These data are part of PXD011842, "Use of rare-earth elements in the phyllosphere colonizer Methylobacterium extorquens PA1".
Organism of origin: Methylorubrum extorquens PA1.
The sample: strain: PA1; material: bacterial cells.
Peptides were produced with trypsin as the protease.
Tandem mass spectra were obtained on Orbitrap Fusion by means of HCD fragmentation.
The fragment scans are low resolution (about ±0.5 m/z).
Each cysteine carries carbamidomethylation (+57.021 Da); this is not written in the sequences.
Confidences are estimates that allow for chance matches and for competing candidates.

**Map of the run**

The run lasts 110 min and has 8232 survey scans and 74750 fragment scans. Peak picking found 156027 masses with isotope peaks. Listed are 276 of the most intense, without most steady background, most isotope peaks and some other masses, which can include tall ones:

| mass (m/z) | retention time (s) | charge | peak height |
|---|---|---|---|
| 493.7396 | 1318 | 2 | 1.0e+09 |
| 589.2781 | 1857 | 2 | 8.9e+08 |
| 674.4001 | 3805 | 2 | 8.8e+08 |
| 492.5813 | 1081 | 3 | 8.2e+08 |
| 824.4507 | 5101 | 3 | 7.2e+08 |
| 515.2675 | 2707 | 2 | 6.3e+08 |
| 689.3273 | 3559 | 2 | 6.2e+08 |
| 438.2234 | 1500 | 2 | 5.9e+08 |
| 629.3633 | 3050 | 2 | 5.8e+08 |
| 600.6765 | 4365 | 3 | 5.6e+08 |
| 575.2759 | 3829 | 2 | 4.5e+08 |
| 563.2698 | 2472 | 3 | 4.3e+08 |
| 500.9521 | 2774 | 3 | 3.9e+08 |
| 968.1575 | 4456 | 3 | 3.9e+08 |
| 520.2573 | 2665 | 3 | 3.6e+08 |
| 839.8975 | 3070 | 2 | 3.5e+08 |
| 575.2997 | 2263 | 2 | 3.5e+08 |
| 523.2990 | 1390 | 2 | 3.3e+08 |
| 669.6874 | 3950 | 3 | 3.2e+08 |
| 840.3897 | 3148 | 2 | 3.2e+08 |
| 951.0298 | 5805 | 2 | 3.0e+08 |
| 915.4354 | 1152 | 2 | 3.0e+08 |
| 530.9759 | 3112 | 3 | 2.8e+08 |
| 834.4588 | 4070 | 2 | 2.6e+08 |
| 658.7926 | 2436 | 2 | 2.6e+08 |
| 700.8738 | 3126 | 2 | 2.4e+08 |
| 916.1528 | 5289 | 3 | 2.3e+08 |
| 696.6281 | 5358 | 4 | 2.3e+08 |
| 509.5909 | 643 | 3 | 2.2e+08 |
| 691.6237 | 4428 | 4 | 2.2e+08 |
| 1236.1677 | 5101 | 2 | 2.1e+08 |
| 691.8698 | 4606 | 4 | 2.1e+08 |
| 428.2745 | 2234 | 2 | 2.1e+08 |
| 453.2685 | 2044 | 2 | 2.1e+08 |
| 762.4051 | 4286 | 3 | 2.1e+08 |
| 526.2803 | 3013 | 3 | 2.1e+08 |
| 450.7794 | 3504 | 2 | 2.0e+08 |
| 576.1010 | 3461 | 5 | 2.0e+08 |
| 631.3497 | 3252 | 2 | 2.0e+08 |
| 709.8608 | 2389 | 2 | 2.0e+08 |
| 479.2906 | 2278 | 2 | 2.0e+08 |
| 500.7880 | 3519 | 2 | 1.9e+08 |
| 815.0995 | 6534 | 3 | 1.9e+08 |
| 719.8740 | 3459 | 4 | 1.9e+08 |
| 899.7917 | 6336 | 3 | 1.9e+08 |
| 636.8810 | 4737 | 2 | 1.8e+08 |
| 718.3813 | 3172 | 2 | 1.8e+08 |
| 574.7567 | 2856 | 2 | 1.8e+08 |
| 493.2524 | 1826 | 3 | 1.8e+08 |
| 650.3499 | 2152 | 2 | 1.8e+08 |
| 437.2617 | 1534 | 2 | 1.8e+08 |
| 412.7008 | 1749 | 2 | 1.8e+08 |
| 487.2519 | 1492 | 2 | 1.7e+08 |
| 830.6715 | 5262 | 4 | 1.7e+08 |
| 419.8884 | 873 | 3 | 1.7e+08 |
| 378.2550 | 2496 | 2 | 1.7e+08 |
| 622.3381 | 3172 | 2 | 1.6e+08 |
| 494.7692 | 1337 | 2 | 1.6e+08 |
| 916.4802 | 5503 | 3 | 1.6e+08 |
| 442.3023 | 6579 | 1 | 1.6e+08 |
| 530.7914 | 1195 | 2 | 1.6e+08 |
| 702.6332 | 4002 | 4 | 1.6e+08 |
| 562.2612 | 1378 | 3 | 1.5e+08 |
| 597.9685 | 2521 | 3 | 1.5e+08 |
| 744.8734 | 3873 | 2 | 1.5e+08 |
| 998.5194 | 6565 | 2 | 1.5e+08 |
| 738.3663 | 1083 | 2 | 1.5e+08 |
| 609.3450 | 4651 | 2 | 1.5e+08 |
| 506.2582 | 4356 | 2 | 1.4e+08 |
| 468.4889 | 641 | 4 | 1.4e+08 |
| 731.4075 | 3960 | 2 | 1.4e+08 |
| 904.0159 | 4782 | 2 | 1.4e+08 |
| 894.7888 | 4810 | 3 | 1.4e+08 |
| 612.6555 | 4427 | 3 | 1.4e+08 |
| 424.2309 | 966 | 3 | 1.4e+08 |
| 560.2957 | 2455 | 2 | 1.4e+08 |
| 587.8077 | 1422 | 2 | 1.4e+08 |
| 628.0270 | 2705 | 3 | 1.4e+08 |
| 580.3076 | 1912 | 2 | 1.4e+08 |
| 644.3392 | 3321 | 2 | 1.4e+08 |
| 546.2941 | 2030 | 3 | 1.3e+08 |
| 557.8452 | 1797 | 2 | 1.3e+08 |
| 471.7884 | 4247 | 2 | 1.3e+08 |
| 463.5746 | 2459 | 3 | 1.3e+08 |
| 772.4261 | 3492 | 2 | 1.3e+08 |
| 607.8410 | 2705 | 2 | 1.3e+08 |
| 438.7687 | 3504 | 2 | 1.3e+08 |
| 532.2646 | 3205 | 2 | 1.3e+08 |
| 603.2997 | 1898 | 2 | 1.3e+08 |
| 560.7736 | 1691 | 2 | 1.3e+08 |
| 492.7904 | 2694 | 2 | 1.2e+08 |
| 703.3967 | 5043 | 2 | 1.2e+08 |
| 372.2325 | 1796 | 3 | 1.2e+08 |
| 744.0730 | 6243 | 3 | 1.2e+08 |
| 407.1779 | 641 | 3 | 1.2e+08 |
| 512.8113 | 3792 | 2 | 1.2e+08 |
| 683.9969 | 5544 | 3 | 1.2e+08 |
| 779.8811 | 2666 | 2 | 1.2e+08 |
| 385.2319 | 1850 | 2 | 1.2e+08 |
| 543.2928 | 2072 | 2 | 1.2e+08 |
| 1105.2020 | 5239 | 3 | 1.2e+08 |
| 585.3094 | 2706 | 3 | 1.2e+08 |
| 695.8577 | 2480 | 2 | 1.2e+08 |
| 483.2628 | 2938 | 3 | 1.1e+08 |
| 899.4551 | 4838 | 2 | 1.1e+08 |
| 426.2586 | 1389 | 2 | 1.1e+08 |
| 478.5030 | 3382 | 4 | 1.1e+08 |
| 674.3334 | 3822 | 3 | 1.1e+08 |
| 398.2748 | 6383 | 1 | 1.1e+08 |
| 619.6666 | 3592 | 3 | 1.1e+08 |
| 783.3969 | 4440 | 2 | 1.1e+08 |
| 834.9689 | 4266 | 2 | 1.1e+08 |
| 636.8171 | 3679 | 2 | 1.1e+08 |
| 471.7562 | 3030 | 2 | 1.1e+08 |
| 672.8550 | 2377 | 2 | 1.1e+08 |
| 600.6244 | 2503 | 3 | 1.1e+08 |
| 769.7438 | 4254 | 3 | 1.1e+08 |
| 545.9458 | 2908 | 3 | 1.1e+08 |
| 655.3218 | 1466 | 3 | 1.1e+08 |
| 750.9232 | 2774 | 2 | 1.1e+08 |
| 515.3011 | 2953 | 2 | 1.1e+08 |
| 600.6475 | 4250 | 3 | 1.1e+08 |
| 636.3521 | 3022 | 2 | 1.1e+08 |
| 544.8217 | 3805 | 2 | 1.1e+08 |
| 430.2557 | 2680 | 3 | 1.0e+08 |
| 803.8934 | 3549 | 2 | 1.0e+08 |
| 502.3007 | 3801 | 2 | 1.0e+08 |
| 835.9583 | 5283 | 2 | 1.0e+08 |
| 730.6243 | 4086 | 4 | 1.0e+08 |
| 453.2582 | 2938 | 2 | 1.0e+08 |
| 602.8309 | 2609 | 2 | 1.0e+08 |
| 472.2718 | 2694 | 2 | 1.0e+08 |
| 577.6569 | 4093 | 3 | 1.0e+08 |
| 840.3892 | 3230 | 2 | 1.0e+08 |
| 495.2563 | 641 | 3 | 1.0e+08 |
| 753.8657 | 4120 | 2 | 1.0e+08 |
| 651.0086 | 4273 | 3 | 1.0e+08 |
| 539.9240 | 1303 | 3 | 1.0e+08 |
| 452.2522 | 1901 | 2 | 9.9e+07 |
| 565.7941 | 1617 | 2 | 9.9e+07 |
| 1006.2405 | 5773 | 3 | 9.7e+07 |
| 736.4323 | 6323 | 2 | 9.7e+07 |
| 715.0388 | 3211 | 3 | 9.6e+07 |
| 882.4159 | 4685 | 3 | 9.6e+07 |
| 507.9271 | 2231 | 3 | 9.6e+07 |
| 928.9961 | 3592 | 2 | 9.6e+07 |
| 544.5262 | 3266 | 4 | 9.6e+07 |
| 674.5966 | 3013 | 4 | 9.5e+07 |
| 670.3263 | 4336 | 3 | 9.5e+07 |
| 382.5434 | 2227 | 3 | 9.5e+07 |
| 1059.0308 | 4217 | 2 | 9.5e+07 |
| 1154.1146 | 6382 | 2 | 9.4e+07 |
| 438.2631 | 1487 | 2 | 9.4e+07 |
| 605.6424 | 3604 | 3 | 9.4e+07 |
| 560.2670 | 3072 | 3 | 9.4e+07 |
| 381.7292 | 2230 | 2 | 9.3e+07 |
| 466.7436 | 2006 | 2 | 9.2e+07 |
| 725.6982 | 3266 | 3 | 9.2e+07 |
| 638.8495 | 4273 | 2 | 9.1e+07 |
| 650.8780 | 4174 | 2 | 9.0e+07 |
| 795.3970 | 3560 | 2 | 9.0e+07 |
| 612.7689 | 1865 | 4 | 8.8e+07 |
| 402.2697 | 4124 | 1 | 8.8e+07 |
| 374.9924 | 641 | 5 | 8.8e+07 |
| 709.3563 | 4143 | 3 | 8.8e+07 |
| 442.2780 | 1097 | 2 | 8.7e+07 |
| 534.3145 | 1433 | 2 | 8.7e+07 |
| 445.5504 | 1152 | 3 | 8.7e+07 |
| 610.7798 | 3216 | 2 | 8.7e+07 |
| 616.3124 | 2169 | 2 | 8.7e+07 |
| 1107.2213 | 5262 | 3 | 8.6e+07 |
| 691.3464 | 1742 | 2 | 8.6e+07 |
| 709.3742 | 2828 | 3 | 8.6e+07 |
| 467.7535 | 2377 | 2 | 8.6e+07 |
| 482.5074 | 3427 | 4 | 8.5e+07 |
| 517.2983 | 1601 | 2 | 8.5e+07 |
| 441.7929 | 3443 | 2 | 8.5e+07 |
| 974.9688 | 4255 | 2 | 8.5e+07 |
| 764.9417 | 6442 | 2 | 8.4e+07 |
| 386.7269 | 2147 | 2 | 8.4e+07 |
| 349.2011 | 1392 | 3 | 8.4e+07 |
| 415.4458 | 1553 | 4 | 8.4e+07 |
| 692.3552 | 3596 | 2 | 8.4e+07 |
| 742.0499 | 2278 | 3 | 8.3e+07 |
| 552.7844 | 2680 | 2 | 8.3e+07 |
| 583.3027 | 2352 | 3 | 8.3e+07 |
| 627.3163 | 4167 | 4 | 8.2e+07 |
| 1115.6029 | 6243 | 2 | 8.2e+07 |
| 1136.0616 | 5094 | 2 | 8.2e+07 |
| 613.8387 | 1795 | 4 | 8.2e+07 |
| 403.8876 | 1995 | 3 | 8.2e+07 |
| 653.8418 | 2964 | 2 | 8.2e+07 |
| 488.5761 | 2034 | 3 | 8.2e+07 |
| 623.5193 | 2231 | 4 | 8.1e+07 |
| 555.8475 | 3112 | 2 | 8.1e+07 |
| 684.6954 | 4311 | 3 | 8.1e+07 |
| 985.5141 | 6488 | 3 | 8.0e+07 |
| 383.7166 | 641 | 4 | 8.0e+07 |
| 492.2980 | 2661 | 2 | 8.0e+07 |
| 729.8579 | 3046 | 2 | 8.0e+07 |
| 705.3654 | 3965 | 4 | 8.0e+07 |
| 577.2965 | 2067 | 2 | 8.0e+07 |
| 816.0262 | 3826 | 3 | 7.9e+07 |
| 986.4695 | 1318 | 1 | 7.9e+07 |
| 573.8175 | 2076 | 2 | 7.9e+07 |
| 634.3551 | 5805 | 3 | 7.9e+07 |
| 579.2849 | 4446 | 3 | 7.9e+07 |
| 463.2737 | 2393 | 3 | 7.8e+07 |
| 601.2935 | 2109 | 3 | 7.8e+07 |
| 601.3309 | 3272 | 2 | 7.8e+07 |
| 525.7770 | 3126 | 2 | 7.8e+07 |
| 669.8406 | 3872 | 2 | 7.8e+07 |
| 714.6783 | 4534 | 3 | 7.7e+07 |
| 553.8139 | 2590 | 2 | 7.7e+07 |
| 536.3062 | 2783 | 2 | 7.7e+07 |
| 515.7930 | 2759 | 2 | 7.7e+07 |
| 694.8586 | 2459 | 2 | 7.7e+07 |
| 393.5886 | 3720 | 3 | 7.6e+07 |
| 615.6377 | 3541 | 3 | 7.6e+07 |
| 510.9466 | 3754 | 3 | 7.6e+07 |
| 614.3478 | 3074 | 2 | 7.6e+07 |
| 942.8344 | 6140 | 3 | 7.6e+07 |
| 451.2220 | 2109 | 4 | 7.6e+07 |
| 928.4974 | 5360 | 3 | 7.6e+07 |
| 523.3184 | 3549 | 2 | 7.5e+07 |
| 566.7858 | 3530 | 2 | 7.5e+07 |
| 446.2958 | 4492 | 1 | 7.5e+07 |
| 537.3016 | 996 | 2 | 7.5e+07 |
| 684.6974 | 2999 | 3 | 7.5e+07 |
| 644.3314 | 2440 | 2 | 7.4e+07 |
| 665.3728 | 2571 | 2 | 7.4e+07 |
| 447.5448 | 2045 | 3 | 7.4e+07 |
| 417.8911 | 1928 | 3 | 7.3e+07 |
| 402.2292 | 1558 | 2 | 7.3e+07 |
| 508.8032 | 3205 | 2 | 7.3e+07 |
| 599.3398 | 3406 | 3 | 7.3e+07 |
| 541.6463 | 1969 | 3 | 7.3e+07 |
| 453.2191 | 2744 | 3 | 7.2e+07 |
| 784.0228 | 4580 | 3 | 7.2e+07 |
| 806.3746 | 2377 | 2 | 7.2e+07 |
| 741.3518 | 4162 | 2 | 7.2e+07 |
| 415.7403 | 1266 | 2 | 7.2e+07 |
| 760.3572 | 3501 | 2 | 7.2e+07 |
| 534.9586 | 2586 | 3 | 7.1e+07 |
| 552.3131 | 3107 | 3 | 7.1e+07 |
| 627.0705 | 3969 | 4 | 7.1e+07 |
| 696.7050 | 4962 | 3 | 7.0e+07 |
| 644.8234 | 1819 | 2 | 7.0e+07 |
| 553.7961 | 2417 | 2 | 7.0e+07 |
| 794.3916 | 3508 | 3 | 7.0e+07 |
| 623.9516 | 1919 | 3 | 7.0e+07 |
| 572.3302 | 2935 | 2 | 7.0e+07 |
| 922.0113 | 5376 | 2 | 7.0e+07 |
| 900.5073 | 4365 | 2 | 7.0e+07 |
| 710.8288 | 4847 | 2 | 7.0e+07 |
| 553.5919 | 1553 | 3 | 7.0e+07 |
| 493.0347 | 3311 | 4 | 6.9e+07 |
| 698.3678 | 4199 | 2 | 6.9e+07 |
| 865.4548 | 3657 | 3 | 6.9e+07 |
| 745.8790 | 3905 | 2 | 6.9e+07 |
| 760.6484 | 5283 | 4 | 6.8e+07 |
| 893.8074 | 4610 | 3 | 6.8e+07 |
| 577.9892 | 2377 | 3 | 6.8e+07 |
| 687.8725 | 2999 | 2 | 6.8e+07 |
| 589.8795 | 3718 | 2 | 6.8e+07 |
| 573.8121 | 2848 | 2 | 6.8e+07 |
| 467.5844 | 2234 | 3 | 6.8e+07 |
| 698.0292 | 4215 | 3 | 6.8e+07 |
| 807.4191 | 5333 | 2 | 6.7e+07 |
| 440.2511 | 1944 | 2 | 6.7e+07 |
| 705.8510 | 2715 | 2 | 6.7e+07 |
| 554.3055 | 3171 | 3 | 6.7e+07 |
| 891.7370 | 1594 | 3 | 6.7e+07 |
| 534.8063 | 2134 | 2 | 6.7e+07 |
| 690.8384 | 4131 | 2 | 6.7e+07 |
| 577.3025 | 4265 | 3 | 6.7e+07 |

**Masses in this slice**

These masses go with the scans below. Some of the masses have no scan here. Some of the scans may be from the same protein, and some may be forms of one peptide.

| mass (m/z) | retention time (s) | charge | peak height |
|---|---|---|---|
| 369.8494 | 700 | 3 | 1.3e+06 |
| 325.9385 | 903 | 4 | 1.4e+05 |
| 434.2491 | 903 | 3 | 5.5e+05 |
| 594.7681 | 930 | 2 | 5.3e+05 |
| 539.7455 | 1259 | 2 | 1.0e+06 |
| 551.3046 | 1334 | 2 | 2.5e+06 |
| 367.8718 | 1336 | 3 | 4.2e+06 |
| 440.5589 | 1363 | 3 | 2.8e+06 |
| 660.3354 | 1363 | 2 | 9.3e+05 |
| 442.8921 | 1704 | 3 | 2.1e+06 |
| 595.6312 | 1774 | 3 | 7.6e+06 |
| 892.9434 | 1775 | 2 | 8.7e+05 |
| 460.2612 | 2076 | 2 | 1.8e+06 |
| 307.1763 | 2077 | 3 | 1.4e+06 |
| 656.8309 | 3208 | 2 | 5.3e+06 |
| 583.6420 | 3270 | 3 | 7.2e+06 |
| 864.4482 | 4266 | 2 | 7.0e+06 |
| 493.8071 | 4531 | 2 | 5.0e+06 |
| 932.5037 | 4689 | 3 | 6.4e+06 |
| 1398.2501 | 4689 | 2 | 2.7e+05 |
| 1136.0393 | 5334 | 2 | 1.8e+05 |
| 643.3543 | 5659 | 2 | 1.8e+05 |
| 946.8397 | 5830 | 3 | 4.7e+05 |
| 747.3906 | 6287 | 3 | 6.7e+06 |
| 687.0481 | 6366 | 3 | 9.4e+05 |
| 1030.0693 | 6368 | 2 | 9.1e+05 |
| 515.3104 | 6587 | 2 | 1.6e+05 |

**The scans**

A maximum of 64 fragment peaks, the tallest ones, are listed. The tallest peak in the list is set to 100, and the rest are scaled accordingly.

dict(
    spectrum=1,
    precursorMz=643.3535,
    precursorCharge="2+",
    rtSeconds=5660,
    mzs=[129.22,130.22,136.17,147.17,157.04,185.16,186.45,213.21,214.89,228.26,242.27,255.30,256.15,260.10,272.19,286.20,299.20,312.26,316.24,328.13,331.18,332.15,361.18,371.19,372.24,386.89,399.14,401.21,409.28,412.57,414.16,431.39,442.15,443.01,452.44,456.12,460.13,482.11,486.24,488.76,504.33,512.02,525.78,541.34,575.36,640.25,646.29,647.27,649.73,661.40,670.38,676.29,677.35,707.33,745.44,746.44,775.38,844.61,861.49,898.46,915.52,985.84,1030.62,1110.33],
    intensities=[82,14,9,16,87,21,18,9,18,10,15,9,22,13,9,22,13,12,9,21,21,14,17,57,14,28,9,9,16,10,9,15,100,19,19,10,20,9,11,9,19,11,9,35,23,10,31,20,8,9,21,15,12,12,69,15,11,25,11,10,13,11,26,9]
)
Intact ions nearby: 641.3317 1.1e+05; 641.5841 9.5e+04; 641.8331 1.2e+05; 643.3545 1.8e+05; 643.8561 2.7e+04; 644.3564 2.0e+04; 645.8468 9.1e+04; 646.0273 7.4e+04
Putative peptide: (+43.01)-IVDAVVADEAIK
Assignment confidence: fairly confident, 90%
Could also be: -
Source protein: enoyl-CoA hydratase (TK0001_2491, A0A2N9AP60, Methylorubrum extorquens)
Fragment assignments:
129.22	a1 or y1-H2O
147.17	y1
157.04	b1
228.26	a2
242.27	y2-H2O
256.15	b2
260.10	y2
331.18	y3
371.19	b3
372.24	b3 M+1
442.15	b4
443.01	b4 M+1
460.13	y4
541.34	b5
575.36	y5
646.29	y6
745.44	y7
746.44	y7 M+1
844.61	y8
898.46	y9-NH3
915.52	y9
1030.62	y10

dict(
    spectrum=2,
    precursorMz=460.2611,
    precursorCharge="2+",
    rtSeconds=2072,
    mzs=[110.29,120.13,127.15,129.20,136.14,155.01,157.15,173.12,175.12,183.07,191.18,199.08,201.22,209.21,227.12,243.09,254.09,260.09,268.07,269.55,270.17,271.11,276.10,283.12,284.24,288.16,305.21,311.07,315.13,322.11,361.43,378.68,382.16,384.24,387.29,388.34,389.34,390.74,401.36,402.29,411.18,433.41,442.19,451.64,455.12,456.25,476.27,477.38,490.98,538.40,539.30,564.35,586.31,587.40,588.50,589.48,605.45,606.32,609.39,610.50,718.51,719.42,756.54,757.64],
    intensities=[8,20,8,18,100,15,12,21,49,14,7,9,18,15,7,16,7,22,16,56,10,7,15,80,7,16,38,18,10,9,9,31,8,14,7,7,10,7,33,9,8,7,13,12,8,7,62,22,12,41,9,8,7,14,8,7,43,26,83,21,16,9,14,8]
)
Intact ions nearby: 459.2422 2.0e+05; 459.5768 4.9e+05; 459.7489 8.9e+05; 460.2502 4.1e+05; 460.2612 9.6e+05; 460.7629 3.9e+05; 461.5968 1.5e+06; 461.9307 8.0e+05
Putative peptide: YFAHILR
Assignment confidence: confident, 99%
Could also be: -
Source protein: enoyl-CoA hydratase (TK0001_2491, A0A2N9AP60, Methylorubrum extorquens)
Fragment assignments:
120.13	imm F
157.15	y1-H2O
175.12	y1
269.55	y4^2
283.12	a2
288.16	y2
305.21	y5^2
311.07	b2
378.68	y6^2
382.16	b3
384.24	y3-NH3
401.36	y3
402.29	y3 M+1
538.40	y4
539.30	y4 M+1
609.39	y5
610.50	y5 M+1
756.54	y6
757.64	y6 M+1

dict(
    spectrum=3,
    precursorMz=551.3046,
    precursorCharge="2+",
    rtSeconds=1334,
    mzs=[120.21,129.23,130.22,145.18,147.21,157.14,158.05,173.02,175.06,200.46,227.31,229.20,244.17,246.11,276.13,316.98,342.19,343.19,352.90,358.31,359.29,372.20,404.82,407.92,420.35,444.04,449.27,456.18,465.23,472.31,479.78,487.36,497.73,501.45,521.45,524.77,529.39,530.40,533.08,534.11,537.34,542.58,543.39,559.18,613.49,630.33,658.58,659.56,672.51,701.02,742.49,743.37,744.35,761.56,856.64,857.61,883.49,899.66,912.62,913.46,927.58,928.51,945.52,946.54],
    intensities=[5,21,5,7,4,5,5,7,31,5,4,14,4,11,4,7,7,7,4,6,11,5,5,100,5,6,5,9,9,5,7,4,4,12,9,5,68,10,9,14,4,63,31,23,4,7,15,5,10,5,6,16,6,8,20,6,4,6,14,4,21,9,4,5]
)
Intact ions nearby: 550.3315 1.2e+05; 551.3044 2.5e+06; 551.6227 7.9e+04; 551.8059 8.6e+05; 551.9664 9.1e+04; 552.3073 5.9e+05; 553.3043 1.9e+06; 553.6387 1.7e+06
Putative peptide: TADRDALLAR
Assignment confidence: confident, 99%
Could also be: -
Source protein: enoyl-CoA hydratase (TK0001_2491, A0A2N9AP60, Methylorubrum extorquens)
Fragment assignments:
145.18	a2
157.14	y1-H2O
158.05	y1-NH3
173.02	b2
175.06	y1
229.20	y2-NH3
246.11	y2
342.19	y3-NH3
359.29	y3
407.92	y7^2
465.23	y8^2
472.31	y4
542.58	p-H2O^2
543.39	y5
559.18	b5
630.33	b6
658.58	y6
659.56	y6 M+1
743.37	b7
744.35	b7 M+1
856.64	b8
857.61	b8 M+1
912.62	y8-NH3
913.46	y8-NH3 M+1
927.58	b9
928.51	b9 M+1

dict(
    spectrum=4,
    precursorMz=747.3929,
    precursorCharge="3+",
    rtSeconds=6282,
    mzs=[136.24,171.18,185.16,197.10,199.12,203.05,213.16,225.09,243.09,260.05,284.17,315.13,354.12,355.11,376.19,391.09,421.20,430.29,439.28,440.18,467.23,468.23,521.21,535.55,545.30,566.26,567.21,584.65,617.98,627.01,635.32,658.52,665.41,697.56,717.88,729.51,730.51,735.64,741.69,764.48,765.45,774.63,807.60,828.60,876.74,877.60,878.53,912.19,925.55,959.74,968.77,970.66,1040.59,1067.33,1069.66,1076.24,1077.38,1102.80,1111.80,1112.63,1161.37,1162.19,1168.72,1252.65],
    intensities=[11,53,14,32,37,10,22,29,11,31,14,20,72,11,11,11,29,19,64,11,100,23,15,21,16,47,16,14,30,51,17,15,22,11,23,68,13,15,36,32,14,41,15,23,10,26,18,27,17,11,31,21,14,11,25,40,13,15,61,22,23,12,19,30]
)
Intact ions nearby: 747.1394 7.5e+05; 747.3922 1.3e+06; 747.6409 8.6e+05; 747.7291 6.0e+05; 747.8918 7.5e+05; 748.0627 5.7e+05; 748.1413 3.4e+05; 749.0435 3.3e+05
Putative peptide: MAGMPVGPLSLNDEVALDLGLK
Assignment confidence: fairly confident, 90%
Could also be: -
Source protein: enoyl-CoA hydratase (TK0001_2491, A0A2N9AP60, Methylorubrum extorquens)
Fragment assignments:
185.16	b2-H2O
203.05	b2
260.05	y2 or b3
391.09	b4
430.29	y4
545.30	y5
658.52	y6
729.51	y7
730.51	y7 M+1
741.69	p-H2O^3
828.60	y8
925.55	y18^2
1168.72	b12

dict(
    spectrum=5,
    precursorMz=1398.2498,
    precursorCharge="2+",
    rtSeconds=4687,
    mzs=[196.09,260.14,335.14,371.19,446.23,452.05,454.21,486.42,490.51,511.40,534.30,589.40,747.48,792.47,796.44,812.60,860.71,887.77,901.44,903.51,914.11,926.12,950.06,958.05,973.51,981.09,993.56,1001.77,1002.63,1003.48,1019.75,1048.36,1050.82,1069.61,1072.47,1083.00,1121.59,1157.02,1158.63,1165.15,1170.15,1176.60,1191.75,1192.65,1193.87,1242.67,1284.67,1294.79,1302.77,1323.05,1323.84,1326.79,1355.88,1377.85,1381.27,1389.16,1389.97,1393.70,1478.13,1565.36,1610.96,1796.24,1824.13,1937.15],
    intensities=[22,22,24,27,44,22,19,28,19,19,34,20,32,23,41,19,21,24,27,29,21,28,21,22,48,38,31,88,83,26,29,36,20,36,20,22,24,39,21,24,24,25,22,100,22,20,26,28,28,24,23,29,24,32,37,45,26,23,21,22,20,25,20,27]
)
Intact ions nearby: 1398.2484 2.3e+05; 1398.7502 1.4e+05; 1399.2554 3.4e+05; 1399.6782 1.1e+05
Putative peptide: VEAALPAHAIFASNTSTLPISGLAQTSK
Assignment confidence: fairly confident, 90%
Could also be: -
Source protein: enoyl-CoA hydratase (TK0001_2491, A0A2N9AP60, Methylorubrum extorquens)
Fragment assignments:
335.14	y3
371.19	b4
446.23	y4-NH3
534.30	y5
747.48	b15^2
860.71	b9
973.51	b10
1001.77	y10
1072.47	y21^2
1157.02	y23^2
1191.75	b12
1284.67	y13-H2O or y26^2
1302.77	y13
1389.16	p-H2O^2

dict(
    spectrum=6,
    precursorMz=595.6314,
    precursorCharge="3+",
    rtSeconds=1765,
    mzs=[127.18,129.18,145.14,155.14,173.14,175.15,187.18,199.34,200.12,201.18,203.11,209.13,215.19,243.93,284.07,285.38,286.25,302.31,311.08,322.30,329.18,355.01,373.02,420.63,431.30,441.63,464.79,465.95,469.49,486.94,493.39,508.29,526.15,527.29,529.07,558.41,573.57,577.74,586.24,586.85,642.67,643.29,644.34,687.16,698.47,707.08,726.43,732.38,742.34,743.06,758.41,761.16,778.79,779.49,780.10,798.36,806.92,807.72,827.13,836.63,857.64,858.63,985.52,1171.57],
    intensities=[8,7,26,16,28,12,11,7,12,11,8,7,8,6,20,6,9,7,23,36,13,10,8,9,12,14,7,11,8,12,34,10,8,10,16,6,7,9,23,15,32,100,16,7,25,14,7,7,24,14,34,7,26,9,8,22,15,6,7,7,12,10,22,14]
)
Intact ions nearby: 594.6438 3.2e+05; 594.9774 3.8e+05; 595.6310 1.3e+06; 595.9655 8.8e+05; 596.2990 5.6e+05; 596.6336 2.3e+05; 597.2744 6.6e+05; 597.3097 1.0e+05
Putative peptide: ATEAQLGEGAVDPDQKR
Assignment confidence: confident, 99%
Could also be: -
Source protein: enoyl-CoA hydratase (TK0001_2491, A0A2N9AP60, Methylorubrum extorquens)
Fragment assignments:
145.14	a2
155.14	b2-H2O
173.14	b2
175.15	y1
284.07	b3-H2O
286.25	y2-NH3
302.31	b3
322.30	y5^2
431.30	y3
493.39	y9^2
586.24	y11^2 or a6
642.67	y12^2
643.29	y5
644.34	y5 M+1
707.08	y13^2
758.41	y6
806.92	y15^2
857.64	y16^2
985.52	y9
1171.57	y11

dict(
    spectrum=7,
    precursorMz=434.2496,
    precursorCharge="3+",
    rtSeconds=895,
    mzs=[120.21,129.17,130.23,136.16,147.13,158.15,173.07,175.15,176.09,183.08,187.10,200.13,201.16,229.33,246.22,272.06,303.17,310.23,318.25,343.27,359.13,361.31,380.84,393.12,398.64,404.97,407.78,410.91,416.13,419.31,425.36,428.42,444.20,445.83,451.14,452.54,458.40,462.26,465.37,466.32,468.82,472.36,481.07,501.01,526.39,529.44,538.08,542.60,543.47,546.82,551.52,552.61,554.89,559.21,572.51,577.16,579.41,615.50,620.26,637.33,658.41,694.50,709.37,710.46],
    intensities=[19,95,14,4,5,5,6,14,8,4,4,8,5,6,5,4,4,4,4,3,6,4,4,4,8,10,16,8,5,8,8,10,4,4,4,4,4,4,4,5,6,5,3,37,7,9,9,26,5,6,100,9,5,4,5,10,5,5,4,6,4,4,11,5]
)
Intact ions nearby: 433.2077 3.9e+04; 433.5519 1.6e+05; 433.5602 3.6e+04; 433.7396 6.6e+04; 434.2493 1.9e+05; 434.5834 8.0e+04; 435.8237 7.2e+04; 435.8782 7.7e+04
Relative to scan 3, this peptide measures about 199.13 Da heavier. The peaks in common include scan 3's y1, y2, y4, y6 and y7^2.
Putative peptide: AKTADRDALLAR
Assignment confidence: confident, 99%
Could also be: -
Source protein: enoyl-CoA hydratase (TK0001_2491, A0A2N9AP60, Methylorubrum extorquens)
Fragment assignments:
175.15	y1
200.13	b2
246.22	y2
407.78	y7^2
410.91	y11^3
428.42	p-H2O^3
472.36	y4
501.01	y9^2
551.52	y10^2
658.41	y6

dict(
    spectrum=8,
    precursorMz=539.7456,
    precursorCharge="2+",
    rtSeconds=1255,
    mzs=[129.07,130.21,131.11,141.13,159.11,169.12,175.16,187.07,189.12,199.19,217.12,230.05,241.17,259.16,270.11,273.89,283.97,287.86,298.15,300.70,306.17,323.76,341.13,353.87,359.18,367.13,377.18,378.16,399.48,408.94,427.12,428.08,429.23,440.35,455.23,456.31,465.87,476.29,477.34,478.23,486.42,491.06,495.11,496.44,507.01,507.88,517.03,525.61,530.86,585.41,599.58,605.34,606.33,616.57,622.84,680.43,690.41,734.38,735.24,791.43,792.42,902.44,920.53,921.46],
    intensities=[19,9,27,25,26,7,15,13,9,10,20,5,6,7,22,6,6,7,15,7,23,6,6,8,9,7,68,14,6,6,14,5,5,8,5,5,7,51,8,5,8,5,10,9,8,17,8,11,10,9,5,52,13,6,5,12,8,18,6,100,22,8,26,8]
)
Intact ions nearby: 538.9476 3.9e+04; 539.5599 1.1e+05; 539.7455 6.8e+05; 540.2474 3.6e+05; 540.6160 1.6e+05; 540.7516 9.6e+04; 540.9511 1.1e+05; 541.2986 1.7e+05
Putative peptide: ASEGEEVAMR
Assignment confidence: confident, 99%
Could also be: -
Source protein: enoyl-CoA hydratase (TK0001_2491, A0A2N9AP60, Methylorubrum extorquens)
Fragment assignments:
131.11	a2
141.13	b2-H2O
159.11	b2
175.16	y1
270.11	b3-H2O
306.17	y2
359.18	y3-H2O
377.18	y3
378.16	y3 M+1
456.31	b5-H2O
476.29	y4
477.34	y4 M+1
530.86	p-H2O^2
605.34	y5
606.33	y5 M+1
734.38	y6
735.24	y6 M+1
791.43	y7
792.42	y7 M+1
902.44	y8-H2O
920.53	y8
921.46	y8 M+1

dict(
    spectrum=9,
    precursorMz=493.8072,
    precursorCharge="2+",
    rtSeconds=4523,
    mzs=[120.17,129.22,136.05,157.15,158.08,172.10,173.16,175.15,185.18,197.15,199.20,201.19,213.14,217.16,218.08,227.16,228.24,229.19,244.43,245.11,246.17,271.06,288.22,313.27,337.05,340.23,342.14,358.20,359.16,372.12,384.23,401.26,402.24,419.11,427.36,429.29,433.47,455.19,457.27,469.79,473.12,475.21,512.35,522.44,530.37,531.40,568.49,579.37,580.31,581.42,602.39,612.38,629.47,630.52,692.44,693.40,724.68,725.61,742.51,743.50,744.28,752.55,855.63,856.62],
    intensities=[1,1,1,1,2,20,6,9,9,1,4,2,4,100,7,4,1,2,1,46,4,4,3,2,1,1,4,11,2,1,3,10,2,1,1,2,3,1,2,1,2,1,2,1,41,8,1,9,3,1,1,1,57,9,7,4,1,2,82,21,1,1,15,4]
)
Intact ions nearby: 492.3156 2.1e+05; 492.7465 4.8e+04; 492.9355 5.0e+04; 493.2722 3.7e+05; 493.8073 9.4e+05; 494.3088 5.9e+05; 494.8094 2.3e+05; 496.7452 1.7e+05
Putative peptide: MLLVEIIR
Assignment confidence: confident, 99%
Could also be: -
Source protein: enoyl-CoA hydratase (TK0001_2491, A0A2N9AP60, Methylorubrum extorquens)
Fragment assignments:
175.15	y1
217.16	a2
227.16	b2-H2O
245.11	b2
288.22	y2
358.20	b3
359.16	b3 M+1
384.23	y3-NH3
401.26	y3
402.24	y3 M+1
530.37	y4
531.40	y4 M+1
629.47	y5
630.52	y5 M+1
725.61	y6-NH3
742.51	y6
743.50	y6 M+1
855.63	y7
856.62	y7 M+1

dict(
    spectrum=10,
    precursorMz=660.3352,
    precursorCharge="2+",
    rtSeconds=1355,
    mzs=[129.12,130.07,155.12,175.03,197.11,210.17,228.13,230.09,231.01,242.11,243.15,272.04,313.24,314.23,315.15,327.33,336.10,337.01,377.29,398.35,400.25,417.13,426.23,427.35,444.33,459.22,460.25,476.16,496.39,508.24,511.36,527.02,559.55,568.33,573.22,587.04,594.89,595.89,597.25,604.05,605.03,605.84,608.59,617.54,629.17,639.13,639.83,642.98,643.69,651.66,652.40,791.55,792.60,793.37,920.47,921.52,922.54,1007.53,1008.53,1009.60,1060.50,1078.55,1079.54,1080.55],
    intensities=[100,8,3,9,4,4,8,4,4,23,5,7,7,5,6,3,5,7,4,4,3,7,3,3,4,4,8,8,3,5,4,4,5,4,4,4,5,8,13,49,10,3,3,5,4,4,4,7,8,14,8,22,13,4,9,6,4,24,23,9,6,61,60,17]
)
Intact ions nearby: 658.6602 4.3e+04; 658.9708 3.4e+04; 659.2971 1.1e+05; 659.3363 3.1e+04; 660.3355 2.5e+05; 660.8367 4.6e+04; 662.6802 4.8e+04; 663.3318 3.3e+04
Compared with scan 8, this peptide measures about 241.18 Da heavier. Recurring here: that scan's y1, y3, y4, y7 and y8. Shifted by that mass: scan 8's b2 to 400.25 (b4 here).
Putative peptide: LKASEGEEVAMR
Assignment confidence: confident, 99%
Could also be: -
Source protein: enoyl-CoA hydratase (TK0001_2491, A0A2N9AP60, Methylorubrum extorquens)
Fragment assignments:
175.03	y1
242.11	b2
313.24	b3
377.29	y3
400.25	b4
459.22	y4-NH3
476.16	y4
511.36	b5-H2O
568.33	b6-H2O
604.05	y11^2
651.66	p-H2O^2
791.55	y7
792.60	y7 M+1
920.47	y8
921.52	y8 M+1
1007.53	y9
1060.50	y10-H2O
1078.55	y10

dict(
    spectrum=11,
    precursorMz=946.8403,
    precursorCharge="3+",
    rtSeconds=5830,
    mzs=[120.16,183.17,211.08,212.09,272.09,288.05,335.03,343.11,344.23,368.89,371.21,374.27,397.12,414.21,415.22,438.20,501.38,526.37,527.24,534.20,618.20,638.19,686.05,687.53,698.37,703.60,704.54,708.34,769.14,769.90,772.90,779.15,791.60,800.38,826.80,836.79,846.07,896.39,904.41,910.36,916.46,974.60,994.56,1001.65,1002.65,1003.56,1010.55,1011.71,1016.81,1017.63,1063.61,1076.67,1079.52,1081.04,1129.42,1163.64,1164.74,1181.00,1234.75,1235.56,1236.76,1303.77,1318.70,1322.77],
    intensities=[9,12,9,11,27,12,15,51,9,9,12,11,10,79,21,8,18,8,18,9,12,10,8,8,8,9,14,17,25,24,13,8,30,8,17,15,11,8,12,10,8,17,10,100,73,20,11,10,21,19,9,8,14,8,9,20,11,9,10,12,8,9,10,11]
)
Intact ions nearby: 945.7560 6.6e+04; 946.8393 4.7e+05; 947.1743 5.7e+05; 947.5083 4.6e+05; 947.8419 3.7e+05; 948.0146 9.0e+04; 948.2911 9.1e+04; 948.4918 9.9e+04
Relative to scan 5, the neutral mass is about 43.01 Da heavier. Recurring here: scan 5's y3, y5 and y10. Moved by the same mass, divided by the ion's charge: that scan's b4 to 414.21, b12 to 1234.75, b15^2 to 769.14.
Putative peptide: (+43.01)-VEAALPAHAIFASNTSTLPISGLAQTSK
Assignment confidence: fairly confident, 85%
Could also be: -
Source protein: enoyl-CoA hydratase (TK0001_2491, A0A2N9AP60, Methylorubrum extorquens)
Fragment assignments:
120.16	imm F
272.09	b2
335.03	y3
343.11	b3
414.21	b4
415.22	b4 M+1
501.38	y10^2
527.24	b5
534.20	y5
704.54	y7
769.14	b15^2
791.60	y8
904.41	y9
1001.65	y10
1002.65	y10 M+1
1163.64	b11
1164.74	b11 M+1
1234.75	b12

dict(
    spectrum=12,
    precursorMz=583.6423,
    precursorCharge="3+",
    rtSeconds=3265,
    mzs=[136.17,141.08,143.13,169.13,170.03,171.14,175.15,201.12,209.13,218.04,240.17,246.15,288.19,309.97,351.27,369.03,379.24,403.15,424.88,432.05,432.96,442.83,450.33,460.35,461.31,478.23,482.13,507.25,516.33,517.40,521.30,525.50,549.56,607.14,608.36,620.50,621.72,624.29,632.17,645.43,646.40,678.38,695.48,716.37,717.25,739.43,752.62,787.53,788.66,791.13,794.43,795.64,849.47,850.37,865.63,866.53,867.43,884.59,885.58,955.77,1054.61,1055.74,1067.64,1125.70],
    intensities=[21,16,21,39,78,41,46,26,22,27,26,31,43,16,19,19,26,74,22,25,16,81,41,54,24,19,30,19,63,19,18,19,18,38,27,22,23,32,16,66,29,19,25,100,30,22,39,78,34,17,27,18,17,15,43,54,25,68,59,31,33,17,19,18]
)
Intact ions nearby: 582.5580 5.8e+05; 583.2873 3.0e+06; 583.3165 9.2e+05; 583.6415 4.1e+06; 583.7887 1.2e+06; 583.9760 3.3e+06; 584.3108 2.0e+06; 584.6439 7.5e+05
Putative peptide: NMGLAHAVAPAAEIVER
Assignment confidence: confident, 99%
Could also be: -
Source protein: a variant or close relative of enoyl-CoA hydratase (TK0001_2491, A0A2N9AP60, Methylorubrum extorquens)
Fragment assignments:
175.15	y1
218.04	a2
246.15	b2
403.15	y3
442.83	y8^2
478.23	y9^2
482.13	b10^2
516.33	y4
624.29	b6
632.17	y12^2
645.43	y5
646.40	y5 M+1
678.38	b7-NH3
695.48	b7
716.37	y6
717.25	y6 M+1
752.62	y15^2
787.53	y7
788.66	y7 M+1
794.43	b8
865.63	b9
884.59	y8
955.77	y9
1054.61	y10
1055.74	y10 M+1
1125.70	y11

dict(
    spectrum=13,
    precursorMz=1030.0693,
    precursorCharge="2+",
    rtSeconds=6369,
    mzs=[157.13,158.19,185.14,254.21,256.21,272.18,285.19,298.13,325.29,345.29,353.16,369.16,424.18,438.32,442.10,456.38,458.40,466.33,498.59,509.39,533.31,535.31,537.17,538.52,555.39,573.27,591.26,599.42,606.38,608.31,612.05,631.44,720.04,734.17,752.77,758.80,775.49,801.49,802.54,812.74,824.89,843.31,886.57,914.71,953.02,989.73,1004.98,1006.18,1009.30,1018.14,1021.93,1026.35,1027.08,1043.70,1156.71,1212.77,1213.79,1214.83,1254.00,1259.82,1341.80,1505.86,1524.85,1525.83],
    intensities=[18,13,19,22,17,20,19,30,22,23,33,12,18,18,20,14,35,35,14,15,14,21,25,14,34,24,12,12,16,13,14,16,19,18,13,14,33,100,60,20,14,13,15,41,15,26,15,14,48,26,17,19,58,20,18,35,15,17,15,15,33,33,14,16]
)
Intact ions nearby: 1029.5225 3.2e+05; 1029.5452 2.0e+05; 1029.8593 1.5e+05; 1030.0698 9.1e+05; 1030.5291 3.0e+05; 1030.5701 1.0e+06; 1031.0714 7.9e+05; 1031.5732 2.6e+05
Putative peptide: AILASVYEGLQLPMDLGLR
Assignment confidence: confident, 99%
Could also be: -
Source protein: enoyl-CoA hydratase (TK0001_2491, A0A2N9AP60, Methylorubrum extorquens)
Fragment assignments:
157.13	y1-H2O or a2
185.14	b2
298.13	b3
345.29	y3
369.16	b4
438.32	b5-H2O
456.38	b5
458.40	y4
555.39	b6
573.27	y5
801.49	y7
802.54	y7 M+1
886.57	b9-H2O
914.71	y8
1212.77	y11
1213.79	y11 M+1
1341.80	y12

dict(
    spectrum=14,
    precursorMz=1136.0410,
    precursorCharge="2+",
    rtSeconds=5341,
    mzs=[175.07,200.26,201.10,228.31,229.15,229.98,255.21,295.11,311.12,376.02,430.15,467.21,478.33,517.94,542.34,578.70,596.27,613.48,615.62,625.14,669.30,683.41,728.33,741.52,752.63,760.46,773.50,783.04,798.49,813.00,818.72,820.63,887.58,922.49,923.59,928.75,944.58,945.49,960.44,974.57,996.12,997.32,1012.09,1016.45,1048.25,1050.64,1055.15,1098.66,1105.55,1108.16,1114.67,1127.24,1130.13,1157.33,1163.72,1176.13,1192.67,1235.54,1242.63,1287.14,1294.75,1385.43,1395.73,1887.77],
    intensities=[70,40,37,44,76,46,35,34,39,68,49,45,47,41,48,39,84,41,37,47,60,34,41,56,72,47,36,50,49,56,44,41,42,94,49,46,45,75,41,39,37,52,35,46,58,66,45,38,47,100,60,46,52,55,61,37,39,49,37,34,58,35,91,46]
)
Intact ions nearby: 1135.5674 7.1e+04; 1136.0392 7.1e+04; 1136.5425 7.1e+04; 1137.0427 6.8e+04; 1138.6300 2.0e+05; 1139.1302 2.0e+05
Putative peptide: NNFSGGADLTMLQGLGVEYER
Assignment confidence: confident, 99%
Could also be: -
Source protein: enoyl-CoA hydratase (TK0001_2491, A0A2N9AP60, Methylorubrum extorquens)
Fragment assignments:
175.07	y1
229.15	b2
376.02	b3
467.21	y3
596.27	y4
752.63	y6
922.49	y8
923.59	y8 M+1
1050.64	y9
1127.24	p-H2O^2
1163.72	y10
1294.75	y11
1395.73	y12

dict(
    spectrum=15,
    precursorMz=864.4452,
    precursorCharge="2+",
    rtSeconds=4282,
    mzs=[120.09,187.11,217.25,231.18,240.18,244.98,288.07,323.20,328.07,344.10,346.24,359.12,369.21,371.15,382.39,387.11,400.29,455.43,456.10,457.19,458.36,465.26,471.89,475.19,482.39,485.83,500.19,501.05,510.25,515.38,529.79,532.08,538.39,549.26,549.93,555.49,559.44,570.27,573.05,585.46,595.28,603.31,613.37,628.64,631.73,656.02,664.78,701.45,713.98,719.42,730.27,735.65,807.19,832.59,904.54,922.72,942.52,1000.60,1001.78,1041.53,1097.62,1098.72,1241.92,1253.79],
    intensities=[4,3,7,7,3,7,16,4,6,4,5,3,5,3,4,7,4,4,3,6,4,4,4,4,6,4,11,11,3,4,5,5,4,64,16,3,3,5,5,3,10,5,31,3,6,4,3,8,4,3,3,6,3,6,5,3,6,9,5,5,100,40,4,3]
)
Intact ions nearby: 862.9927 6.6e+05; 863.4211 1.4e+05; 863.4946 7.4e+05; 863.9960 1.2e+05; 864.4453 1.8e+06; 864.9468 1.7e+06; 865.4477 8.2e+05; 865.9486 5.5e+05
Putative peptide: MLTEGVPPAMIENVAR
Assignment confidence: confident, 99%
Could also be: -
Source protein: enoyl-CoA hydratase (TK0001_2491, A0A2N9AP60, Methylorubrum extorquens)
Fragment assignments:
217.25	a2
346.24	b3
457.19	b4-H2O
475.19	b4
549.26	y10^2
570.27	y5-H2O
603.31	a6
613.37	b6-H2O
701.45	y6
832.59	y7
1000.60	y9
1001.78	y9 M+1
1097.62	y10
1098.72	y10 M+1
1253.79	y12

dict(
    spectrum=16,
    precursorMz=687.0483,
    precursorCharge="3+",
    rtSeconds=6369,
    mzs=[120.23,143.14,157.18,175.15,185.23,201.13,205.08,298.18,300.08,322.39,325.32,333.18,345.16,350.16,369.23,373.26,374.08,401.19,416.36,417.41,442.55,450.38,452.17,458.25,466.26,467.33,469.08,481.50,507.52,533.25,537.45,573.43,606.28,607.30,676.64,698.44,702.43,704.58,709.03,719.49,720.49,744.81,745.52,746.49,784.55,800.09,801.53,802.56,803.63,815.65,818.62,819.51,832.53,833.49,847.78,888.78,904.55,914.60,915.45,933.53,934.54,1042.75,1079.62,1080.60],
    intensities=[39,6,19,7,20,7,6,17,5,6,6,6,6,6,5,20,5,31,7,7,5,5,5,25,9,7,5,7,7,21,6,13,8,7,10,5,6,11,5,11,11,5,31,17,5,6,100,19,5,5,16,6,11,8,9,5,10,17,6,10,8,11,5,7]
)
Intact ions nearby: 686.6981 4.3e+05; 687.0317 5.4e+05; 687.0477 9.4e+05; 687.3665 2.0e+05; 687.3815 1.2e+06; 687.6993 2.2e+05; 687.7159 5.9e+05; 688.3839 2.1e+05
The same neutral mass as scan 13, in a different charge state and at about the same time. Shared peaks include scan 13's b2, b3, b4, y3, y4, y5, y7 and y8.
Putative peptide: AILASVYEGLQLPMDLGLR
Assignment confidence: confident, 99%
Could also be: -
Source protein: enoyl-CoA hydratase (TK0001_2491, A0A2N9AP60, Methylorubrum extorquens)
Fragment assignments:
157.18	a2 or y1-H2O
175.15	y1
185.23	b2
298.18	b3
345.16	y3
369.23	b4
401.19	y7^2
458.25	y4
537.45	b6-H2O
573.43	y5
704.58	y6
784.55	y7-NH3
801.53	y7
847.78	b8
904.55	b9
914.60	y8
915.45	y8 M+1
1042.75	y9

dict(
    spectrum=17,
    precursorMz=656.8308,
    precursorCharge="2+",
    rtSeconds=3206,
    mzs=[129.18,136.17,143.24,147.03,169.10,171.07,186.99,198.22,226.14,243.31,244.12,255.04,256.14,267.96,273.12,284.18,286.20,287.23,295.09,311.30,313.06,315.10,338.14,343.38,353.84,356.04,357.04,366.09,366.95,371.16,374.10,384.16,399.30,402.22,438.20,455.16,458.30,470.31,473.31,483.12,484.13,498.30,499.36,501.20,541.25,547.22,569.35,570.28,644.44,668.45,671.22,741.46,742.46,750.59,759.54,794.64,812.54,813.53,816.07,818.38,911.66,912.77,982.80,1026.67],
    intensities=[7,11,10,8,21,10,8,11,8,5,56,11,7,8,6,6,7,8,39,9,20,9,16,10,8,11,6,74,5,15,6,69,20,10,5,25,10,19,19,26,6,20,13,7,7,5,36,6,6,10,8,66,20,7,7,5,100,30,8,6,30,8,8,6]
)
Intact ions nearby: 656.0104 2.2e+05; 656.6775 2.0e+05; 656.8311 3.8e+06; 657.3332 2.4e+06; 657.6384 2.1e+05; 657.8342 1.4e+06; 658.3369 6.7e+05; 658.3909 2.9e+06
Putative peptide: EGGSAVAPWDVPK
Assignment confidence: confident, 99%
Could also be: -
Source protein: enoyl-CoA hydratase (TK0001_2491, A0A2N9AP60, Methylorubrum extorquens)
Fragment assignments:
129.18	y1-H2O
147.03	y1
169.10	b2-H2O
186.99	b2
226.14	b3-H2O or y2-H2O
244.12	b3 or y2
313.06	b4-H2O
343.38	y3
371.16	y6^2
374.10	a5
384.16	b5-H2O
402.22	b5
458.30	y4
473.31	a6
501.20	b6
644.44	y5
741.46	y6
742.46	y6 M+1
812.54	y7
813.53	y7 M+1
911.66	y8
912.77	y8 M+1
982.80	y9

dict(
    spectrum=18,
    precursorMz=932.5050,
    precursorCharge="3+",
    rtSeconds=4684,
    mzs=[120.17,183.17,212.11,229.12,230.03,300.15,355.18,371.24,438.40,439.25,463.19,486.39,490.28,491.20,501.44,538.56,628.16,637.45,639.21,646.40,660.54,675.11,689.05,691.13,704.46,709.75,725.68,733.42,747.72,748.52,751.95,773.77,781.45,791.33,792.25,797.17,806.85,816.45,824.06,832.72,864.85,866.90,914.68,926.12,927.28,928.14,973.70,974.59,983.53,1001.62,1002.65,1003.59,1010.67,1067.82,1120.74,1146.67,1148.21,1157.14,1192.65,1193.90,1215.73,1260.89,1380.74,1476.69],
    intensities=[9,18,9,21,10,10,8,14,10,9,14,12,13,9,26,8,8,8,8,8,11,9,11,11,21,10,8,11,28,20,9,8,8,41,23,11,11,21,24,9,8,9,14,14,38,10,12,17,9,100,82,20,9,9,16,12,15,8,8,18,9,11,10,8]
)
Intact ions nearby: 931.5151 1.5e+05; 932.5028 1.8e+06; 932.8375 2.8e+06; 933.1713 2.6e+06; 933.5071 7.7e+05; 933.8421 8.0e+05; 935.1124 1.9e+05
Same neutral mass as scan 5, at another charge and at about the same time. Shared peaks include that scan's b4, b10, b15^2 and y10.
Putative peptide: VEAALPAHAIFASNTSTLPISGLAQTSK
Assignment confidence: fairly confident, 90%
Could also be: -
Source protein: enoyl-CoA hydratase (TK0001_2491, A0A2N9AP60, Methylorubrum extorquens)
Fragment assignments:
120.17	imm F
229.12	b2
300.15	b3
371.24	b4
463.19	y4
501.44	y10^2
704.46	y7
747.72	b15^2
791.33	y8 or b16^2
973.70	b10
1001.62	y10
1120.74	b11
1215.73	y12
1476.69	b15-NH3

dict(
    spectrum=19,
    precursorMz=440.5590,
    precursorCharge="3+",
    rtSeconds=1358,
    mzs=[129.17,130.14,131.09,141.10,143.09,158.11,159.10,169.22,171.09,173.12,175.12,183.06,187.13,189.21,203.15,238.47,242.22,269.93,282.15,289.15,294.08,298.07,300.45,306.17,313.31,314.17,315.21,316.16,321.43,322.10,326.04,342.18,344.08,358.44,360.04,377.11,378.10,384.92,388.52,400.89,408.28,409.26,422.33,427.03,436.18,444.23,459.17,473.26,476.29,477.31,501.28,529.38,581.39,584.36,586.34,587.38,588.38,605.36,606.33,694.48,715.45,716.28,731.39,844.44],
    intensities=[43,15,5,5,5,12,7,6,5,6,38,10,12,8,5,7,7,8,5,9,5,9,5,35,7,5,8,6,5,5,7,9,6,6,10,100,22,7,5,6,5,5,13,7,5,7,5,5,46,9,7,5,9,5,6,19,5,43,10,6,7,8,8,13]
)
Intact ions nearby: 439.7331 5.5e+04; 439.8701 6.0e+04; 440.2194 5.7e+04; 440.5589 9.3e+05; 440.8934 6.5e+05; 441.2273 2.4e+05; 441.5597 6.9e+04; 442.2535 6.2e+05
Same neutral mass as scan 10, in a different charge state and at about the same time. The peaks in common include scan 10's b2, b3, y1, y3 and y4.
Putative peptide: LKASEGEEVAMR
Assignment confidence: confident, 99%
Could also be: -
Source protein: enoyl-CoA hydratase (TK0001_2491, A0A2N9AP60, Methylorubrum extorquens)
Fragment assignments:
158.11	y1-NH3
175.12	y1
242.22	b2
289.15	y2-NH3
306.17	y2
313.31	b3
377.11	y3
378.10	y3 M+1
476.29	y4
477.31	y4 M+1
529.38	b5
586.34	b6
587.38	y5-H2O
605.36	y5
606.33	y5 M+1
715.45	b7
844.44	b8

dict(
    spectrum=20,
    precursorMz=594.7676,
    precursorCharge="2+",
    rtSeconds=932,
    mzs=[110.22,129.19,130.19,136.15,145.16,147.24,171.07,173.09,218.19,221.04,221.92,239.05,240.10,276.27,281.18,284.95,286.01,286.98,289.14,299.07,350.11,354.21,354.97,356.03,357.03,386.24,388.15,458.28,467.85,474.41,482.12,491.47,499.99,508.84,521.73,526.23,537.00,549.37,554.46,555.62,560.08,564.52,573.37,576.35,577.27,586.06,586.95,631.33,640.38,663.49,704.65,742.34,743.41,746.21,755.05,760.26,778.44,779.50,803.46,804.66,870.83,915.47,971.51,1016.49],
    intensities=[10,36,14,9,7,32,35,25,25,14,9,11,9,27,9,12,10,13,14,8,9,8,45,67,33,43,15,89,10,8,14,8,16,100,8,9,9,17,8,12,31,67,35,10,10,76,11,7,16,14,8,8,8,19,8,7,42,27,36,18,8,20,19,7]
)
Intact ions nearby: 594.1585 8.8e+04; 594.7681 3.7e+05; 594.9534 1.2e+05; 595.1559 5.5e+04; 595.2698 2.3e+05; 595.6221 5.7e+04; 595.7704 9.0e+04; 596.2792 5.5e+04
Putative peptide: (+43.01)-ETHDNYPAAK
Assignment confidence: leaning, 80%
Could also be: -
Source protein: enoyl-CoA hydratase (TK0001_2491, A0A2N9AP60, Methylorubrum extorquens), if the peptide is right
Fragment assignments:
110.22	imm H
129.19	y1-H2O
136.15	imm Y
145.16	a1
147.24	y1
173.09	b1
218.19	y2
289.14	y3
386.24	y4
458.28	y8^2
508.84	y9^2
521.73	b9^2
526.23	b4
549.37	y5
586.06	p-H2O^2
640.38	b5
663.49	y6
778.44	y7
779.50	y7 M+1
803.46	b6
915.47	y8
971.51	b8
1016.49	y9

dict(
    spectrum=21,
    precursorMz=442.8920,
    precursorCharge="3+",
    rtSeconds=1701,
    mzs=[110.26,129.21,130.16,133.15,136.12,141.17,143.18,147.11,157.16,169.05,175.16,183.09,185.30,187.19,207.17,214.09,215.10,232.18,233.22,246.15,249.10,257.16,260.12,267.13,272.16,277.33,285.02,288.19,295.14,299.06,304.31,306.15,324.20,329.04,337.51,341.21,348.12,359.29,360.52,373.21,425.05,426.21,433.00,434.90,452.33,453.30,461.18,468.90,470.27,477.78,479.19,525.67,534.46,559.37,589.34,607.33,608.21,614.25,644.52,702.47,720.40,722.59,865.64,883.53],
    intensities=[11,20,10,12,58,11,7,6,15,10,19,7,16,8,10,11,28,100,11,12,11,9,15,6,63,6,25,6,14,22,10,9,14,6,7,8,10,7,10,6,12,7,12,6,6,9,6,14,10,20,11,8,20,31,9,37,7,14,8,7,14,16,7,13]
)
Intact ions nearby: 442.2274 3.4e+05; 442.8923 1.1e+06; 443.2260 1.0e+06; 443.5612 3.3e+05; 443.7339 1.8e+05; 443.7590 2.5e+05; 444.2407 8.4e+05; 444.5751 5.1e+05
Putative peptide: CVLAYIHEGHK
Assignment confidence: confident, 99%
Could also be: -
Source protein: enoyl-CoA hydratase (TK0001_2491, A0A2N9AP60, Methylorubrum extorquens)
Fragment assignments:
133.15	a1
136.12	imm Y
147.11	y1
232.18	a2
260.12	b2
267.13	y2-NH3
304.31	y5^2 or b5^2
324.20	y3-NH3
341.21	y3
373.21	b3
452.33	y4-H2O
468.90	y8-H2O^2
470.27	y4
477.78	y8^2
534.46	y9^2
589.34	b5-H2O or y5-H2O
607.33	y5 or b5
720.40	y6 or b6
883.53	y7

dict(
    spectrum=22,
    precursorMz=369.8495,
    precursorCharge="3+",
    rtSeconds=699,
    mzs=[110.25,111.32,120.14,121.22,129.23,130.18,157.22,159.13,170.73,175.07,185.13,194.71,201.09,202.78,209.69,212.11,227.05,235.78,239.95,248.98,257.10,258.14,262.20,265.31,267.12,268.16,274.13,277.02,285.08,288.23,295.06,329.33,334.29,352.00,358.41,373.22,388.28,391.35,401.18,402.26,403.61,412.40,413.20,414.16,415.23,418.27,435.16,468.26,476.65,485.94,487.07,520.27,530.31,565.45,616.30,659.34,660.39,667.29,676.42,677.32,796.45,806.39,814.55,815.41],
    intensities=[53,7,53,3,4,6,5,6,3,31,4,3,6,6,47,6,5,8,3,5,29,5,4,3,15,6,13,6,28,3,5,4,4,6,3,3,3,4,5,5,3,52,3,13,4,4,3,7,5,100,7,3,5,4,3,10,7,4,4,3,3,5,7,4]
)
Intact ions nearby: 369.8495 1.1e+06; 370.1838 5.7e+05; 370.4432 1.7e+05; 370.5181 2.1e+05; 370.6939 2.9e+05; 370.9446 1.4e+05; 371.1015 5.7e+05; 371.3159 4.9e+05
Putative peptide: HFFEESRR
Assignment confidence: confident, 99%
Could also be: -
Source protein: enoyl-CoA hydratase (TK0001_2491, A0A2N9AP60, Methylorubrum extorquens)
Fragment assignments:
110.25	imm H
120.14	imm F
175.07	y1
209.69	y3^2
257.10	a2
267.12	b2-H2O
274.13	y4^2
285.08	b2
412.40	y6^2
414.16	b3-H2O
415.23	b3-H2O M+1
418.27	y3
485.94	y7^2
659.34	y5-NH3
676.42	y5

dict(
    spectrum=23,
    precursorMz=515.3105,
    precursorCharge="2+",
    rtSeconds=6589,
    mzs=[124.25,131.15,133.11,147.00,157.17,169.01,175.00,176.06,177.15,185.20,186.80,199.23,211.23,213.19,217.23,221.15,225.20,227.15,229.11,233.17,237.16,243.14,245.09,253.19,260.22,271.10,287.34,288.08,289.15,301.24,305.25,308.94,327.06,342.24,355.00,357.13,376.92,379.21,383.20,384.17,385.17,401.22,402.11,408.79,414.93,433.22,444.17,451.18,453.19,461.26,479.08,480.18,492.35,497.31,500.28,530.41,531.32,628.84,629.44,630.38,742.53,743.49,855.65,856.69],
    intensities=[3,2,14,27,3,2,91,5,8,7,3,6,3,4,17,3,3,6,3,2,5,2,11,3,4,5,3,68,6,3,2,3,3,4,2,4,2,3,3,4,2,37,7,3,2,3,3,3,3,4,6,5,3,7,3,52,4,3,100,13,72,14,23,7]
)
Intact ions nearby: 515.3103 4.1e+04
Relative to scan 9, this peptide measures about 43.01 Da heavier. Shared peaks include scan 9's y4, y5, y6 and y7.
Putative peptide: (+43.01)-MLLVEIIR
Assignment confidence: fairly confident, 90%
Could also be: -
Source protein: enoyl-CoA hydratase (TK0001_2491, A0A2N9AP60, Methylorubrum extorquens)
Fragment assignments:
147.00	a1
157.17	y1-H2O
175.00	b1 or y1
260.22	a2
288.08	b2 or y2
401.22	y3 or b3
500.28	b4
530.41	y4
531.32	y4 M+1
629.44	y5
630.38	y5 M+1
742.53	y6
743.49	y6 M+1
855.65	y7
856.69	y7 M+1

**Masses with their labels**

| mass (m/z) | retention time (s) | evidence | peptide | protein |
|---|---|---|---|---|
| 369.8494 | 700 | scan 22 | HFFEESRR | enoyl-CoA hydratase (A0A2N9AP60) |
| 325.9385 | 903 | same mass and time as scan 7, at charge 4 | AKTADRDALLAR | enoyl-CoA hydratase (A0A2N9AP60) |
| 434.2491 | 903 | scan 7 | AKTADRDALLAR | enoyl-CoA hydratase (A0A2N9AP60) |
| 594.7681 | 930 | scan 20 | (+43.01)-ETHDNYPAAK (uncertain) | enoyl-CoA hydratase (A0A2N9AP60), if the peptide is right |
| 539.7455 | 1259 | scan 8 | ASEGEEVAMR | enoyl-CoA hydratase (A0A2N9AP60) |
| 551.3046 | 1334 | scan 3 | TADRDALLAR | enoyl-CoA hydratase (A0A2N9AP60) |
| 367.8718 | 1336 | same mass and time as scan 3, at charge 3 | TADRDALLAR | enoyl-CoA hydratase (A0A2N9AP60) |
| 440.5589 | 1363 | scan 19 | LKASEGEEVAMR | enoyl-CoA hydratase (A0A2N9AP60) |
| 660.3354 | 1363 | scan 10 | LKASEGEEVAMR | enoyl-CoA hydratase (A0A2N9AP60) |
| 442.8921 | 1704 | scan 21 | CVLAYIHEGHK | enoyl-CoA hydratase (A0A2N9AP60) |
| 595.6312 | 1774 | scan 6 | ATEAQLGEGAVDPDQKR | enoyl-CoA hydratase (A0A2N9AP60) |
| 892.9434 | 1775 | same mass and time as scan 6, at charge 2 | ATEAQLGEGAVDPDQKR | enoyl-CoA hydratase (A0A2N9AP60) |
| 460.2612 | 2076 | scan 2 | YFAHILR | enoyl-CoA hydratase (A0A2N9AP60) |
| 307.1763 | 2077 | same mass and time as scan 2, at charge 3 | YFAHILR | enoyl-CoA hydratase (A0A2N9AP60) |
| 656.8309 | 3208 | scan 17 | EGGSAVAPWDVPK | enoyl-CoA hydratase (A0A2N9AP60) |
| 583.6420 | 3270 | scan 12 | NMGLAHAVAPAAEIVER | a variant or close relative of enoyl-CoA hydratase (A0A2N9AP60) |
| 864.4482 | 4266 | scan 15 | MLTEGVPPAMIENVAR | enoyl-CoA hydratase (A0A2N9AP60) |
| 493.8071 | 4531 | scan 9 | MLLVEIIR | enoyl-CoA hydratase (A0A2N9AP60) |
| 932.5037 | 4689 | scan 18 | VEAALPAHAIFASNTSTLPISGLAQTSK | enoyl-CoA hydratase (A0A2N9AP60) |
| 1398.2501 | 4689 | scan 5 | VEAALPAHAIFASNTSTLPISGLAQTSK | enoyl-CoA hydratase (A0A2N9AP60) |
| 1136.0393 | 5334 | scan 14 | NNFSGGADLTMLQGLGVEYER | enoyl-CoA hydratase (A0A2N9AP60) |
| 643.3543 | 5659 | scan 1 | (+43.01)-IVDAVVADEAIK | enoyl-CoA hydratase (A0A2N9AP60) |
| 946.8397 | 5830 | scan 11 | (+43.01)-VEAALPAHAIFASNTSTLPISGLAQTSK | enoyl-CoA hydratase (A0A2N9AP60) |
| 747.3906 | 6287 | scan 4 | MAGMPVGPLSLNDEVALDLGLK | enoyl-CoA hydratase (A0A2N9AP60) |
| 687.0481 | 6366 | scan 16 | AILASVYEGLQLPMDLGLR | enoyl-CoA hydratase (A0A2N9AP60) |
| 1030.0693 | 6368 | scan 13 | AILASVYEGLQLPMDLGLR | enoyl-CoA hydratase (A0A2N9AP60) |
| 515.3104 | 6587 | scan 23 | (+43.01)-MLLVEIIR | enoyl-CoA hydratase (A0A2N9AP60) |

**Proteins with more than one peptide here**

- Scans 1, 2, 3, 4, 5, 6, 7, 8, 9, 10, 11, 12, 13, 14, 15, 16, 17, 18, 19, 21, 22 and 23: 17 peptides of enoyl-CoA hydratase (TK0001_2491, A0A2N9AP60, Methylorubrum extorquens) or of its close relatives. Scan 20 may belong here too.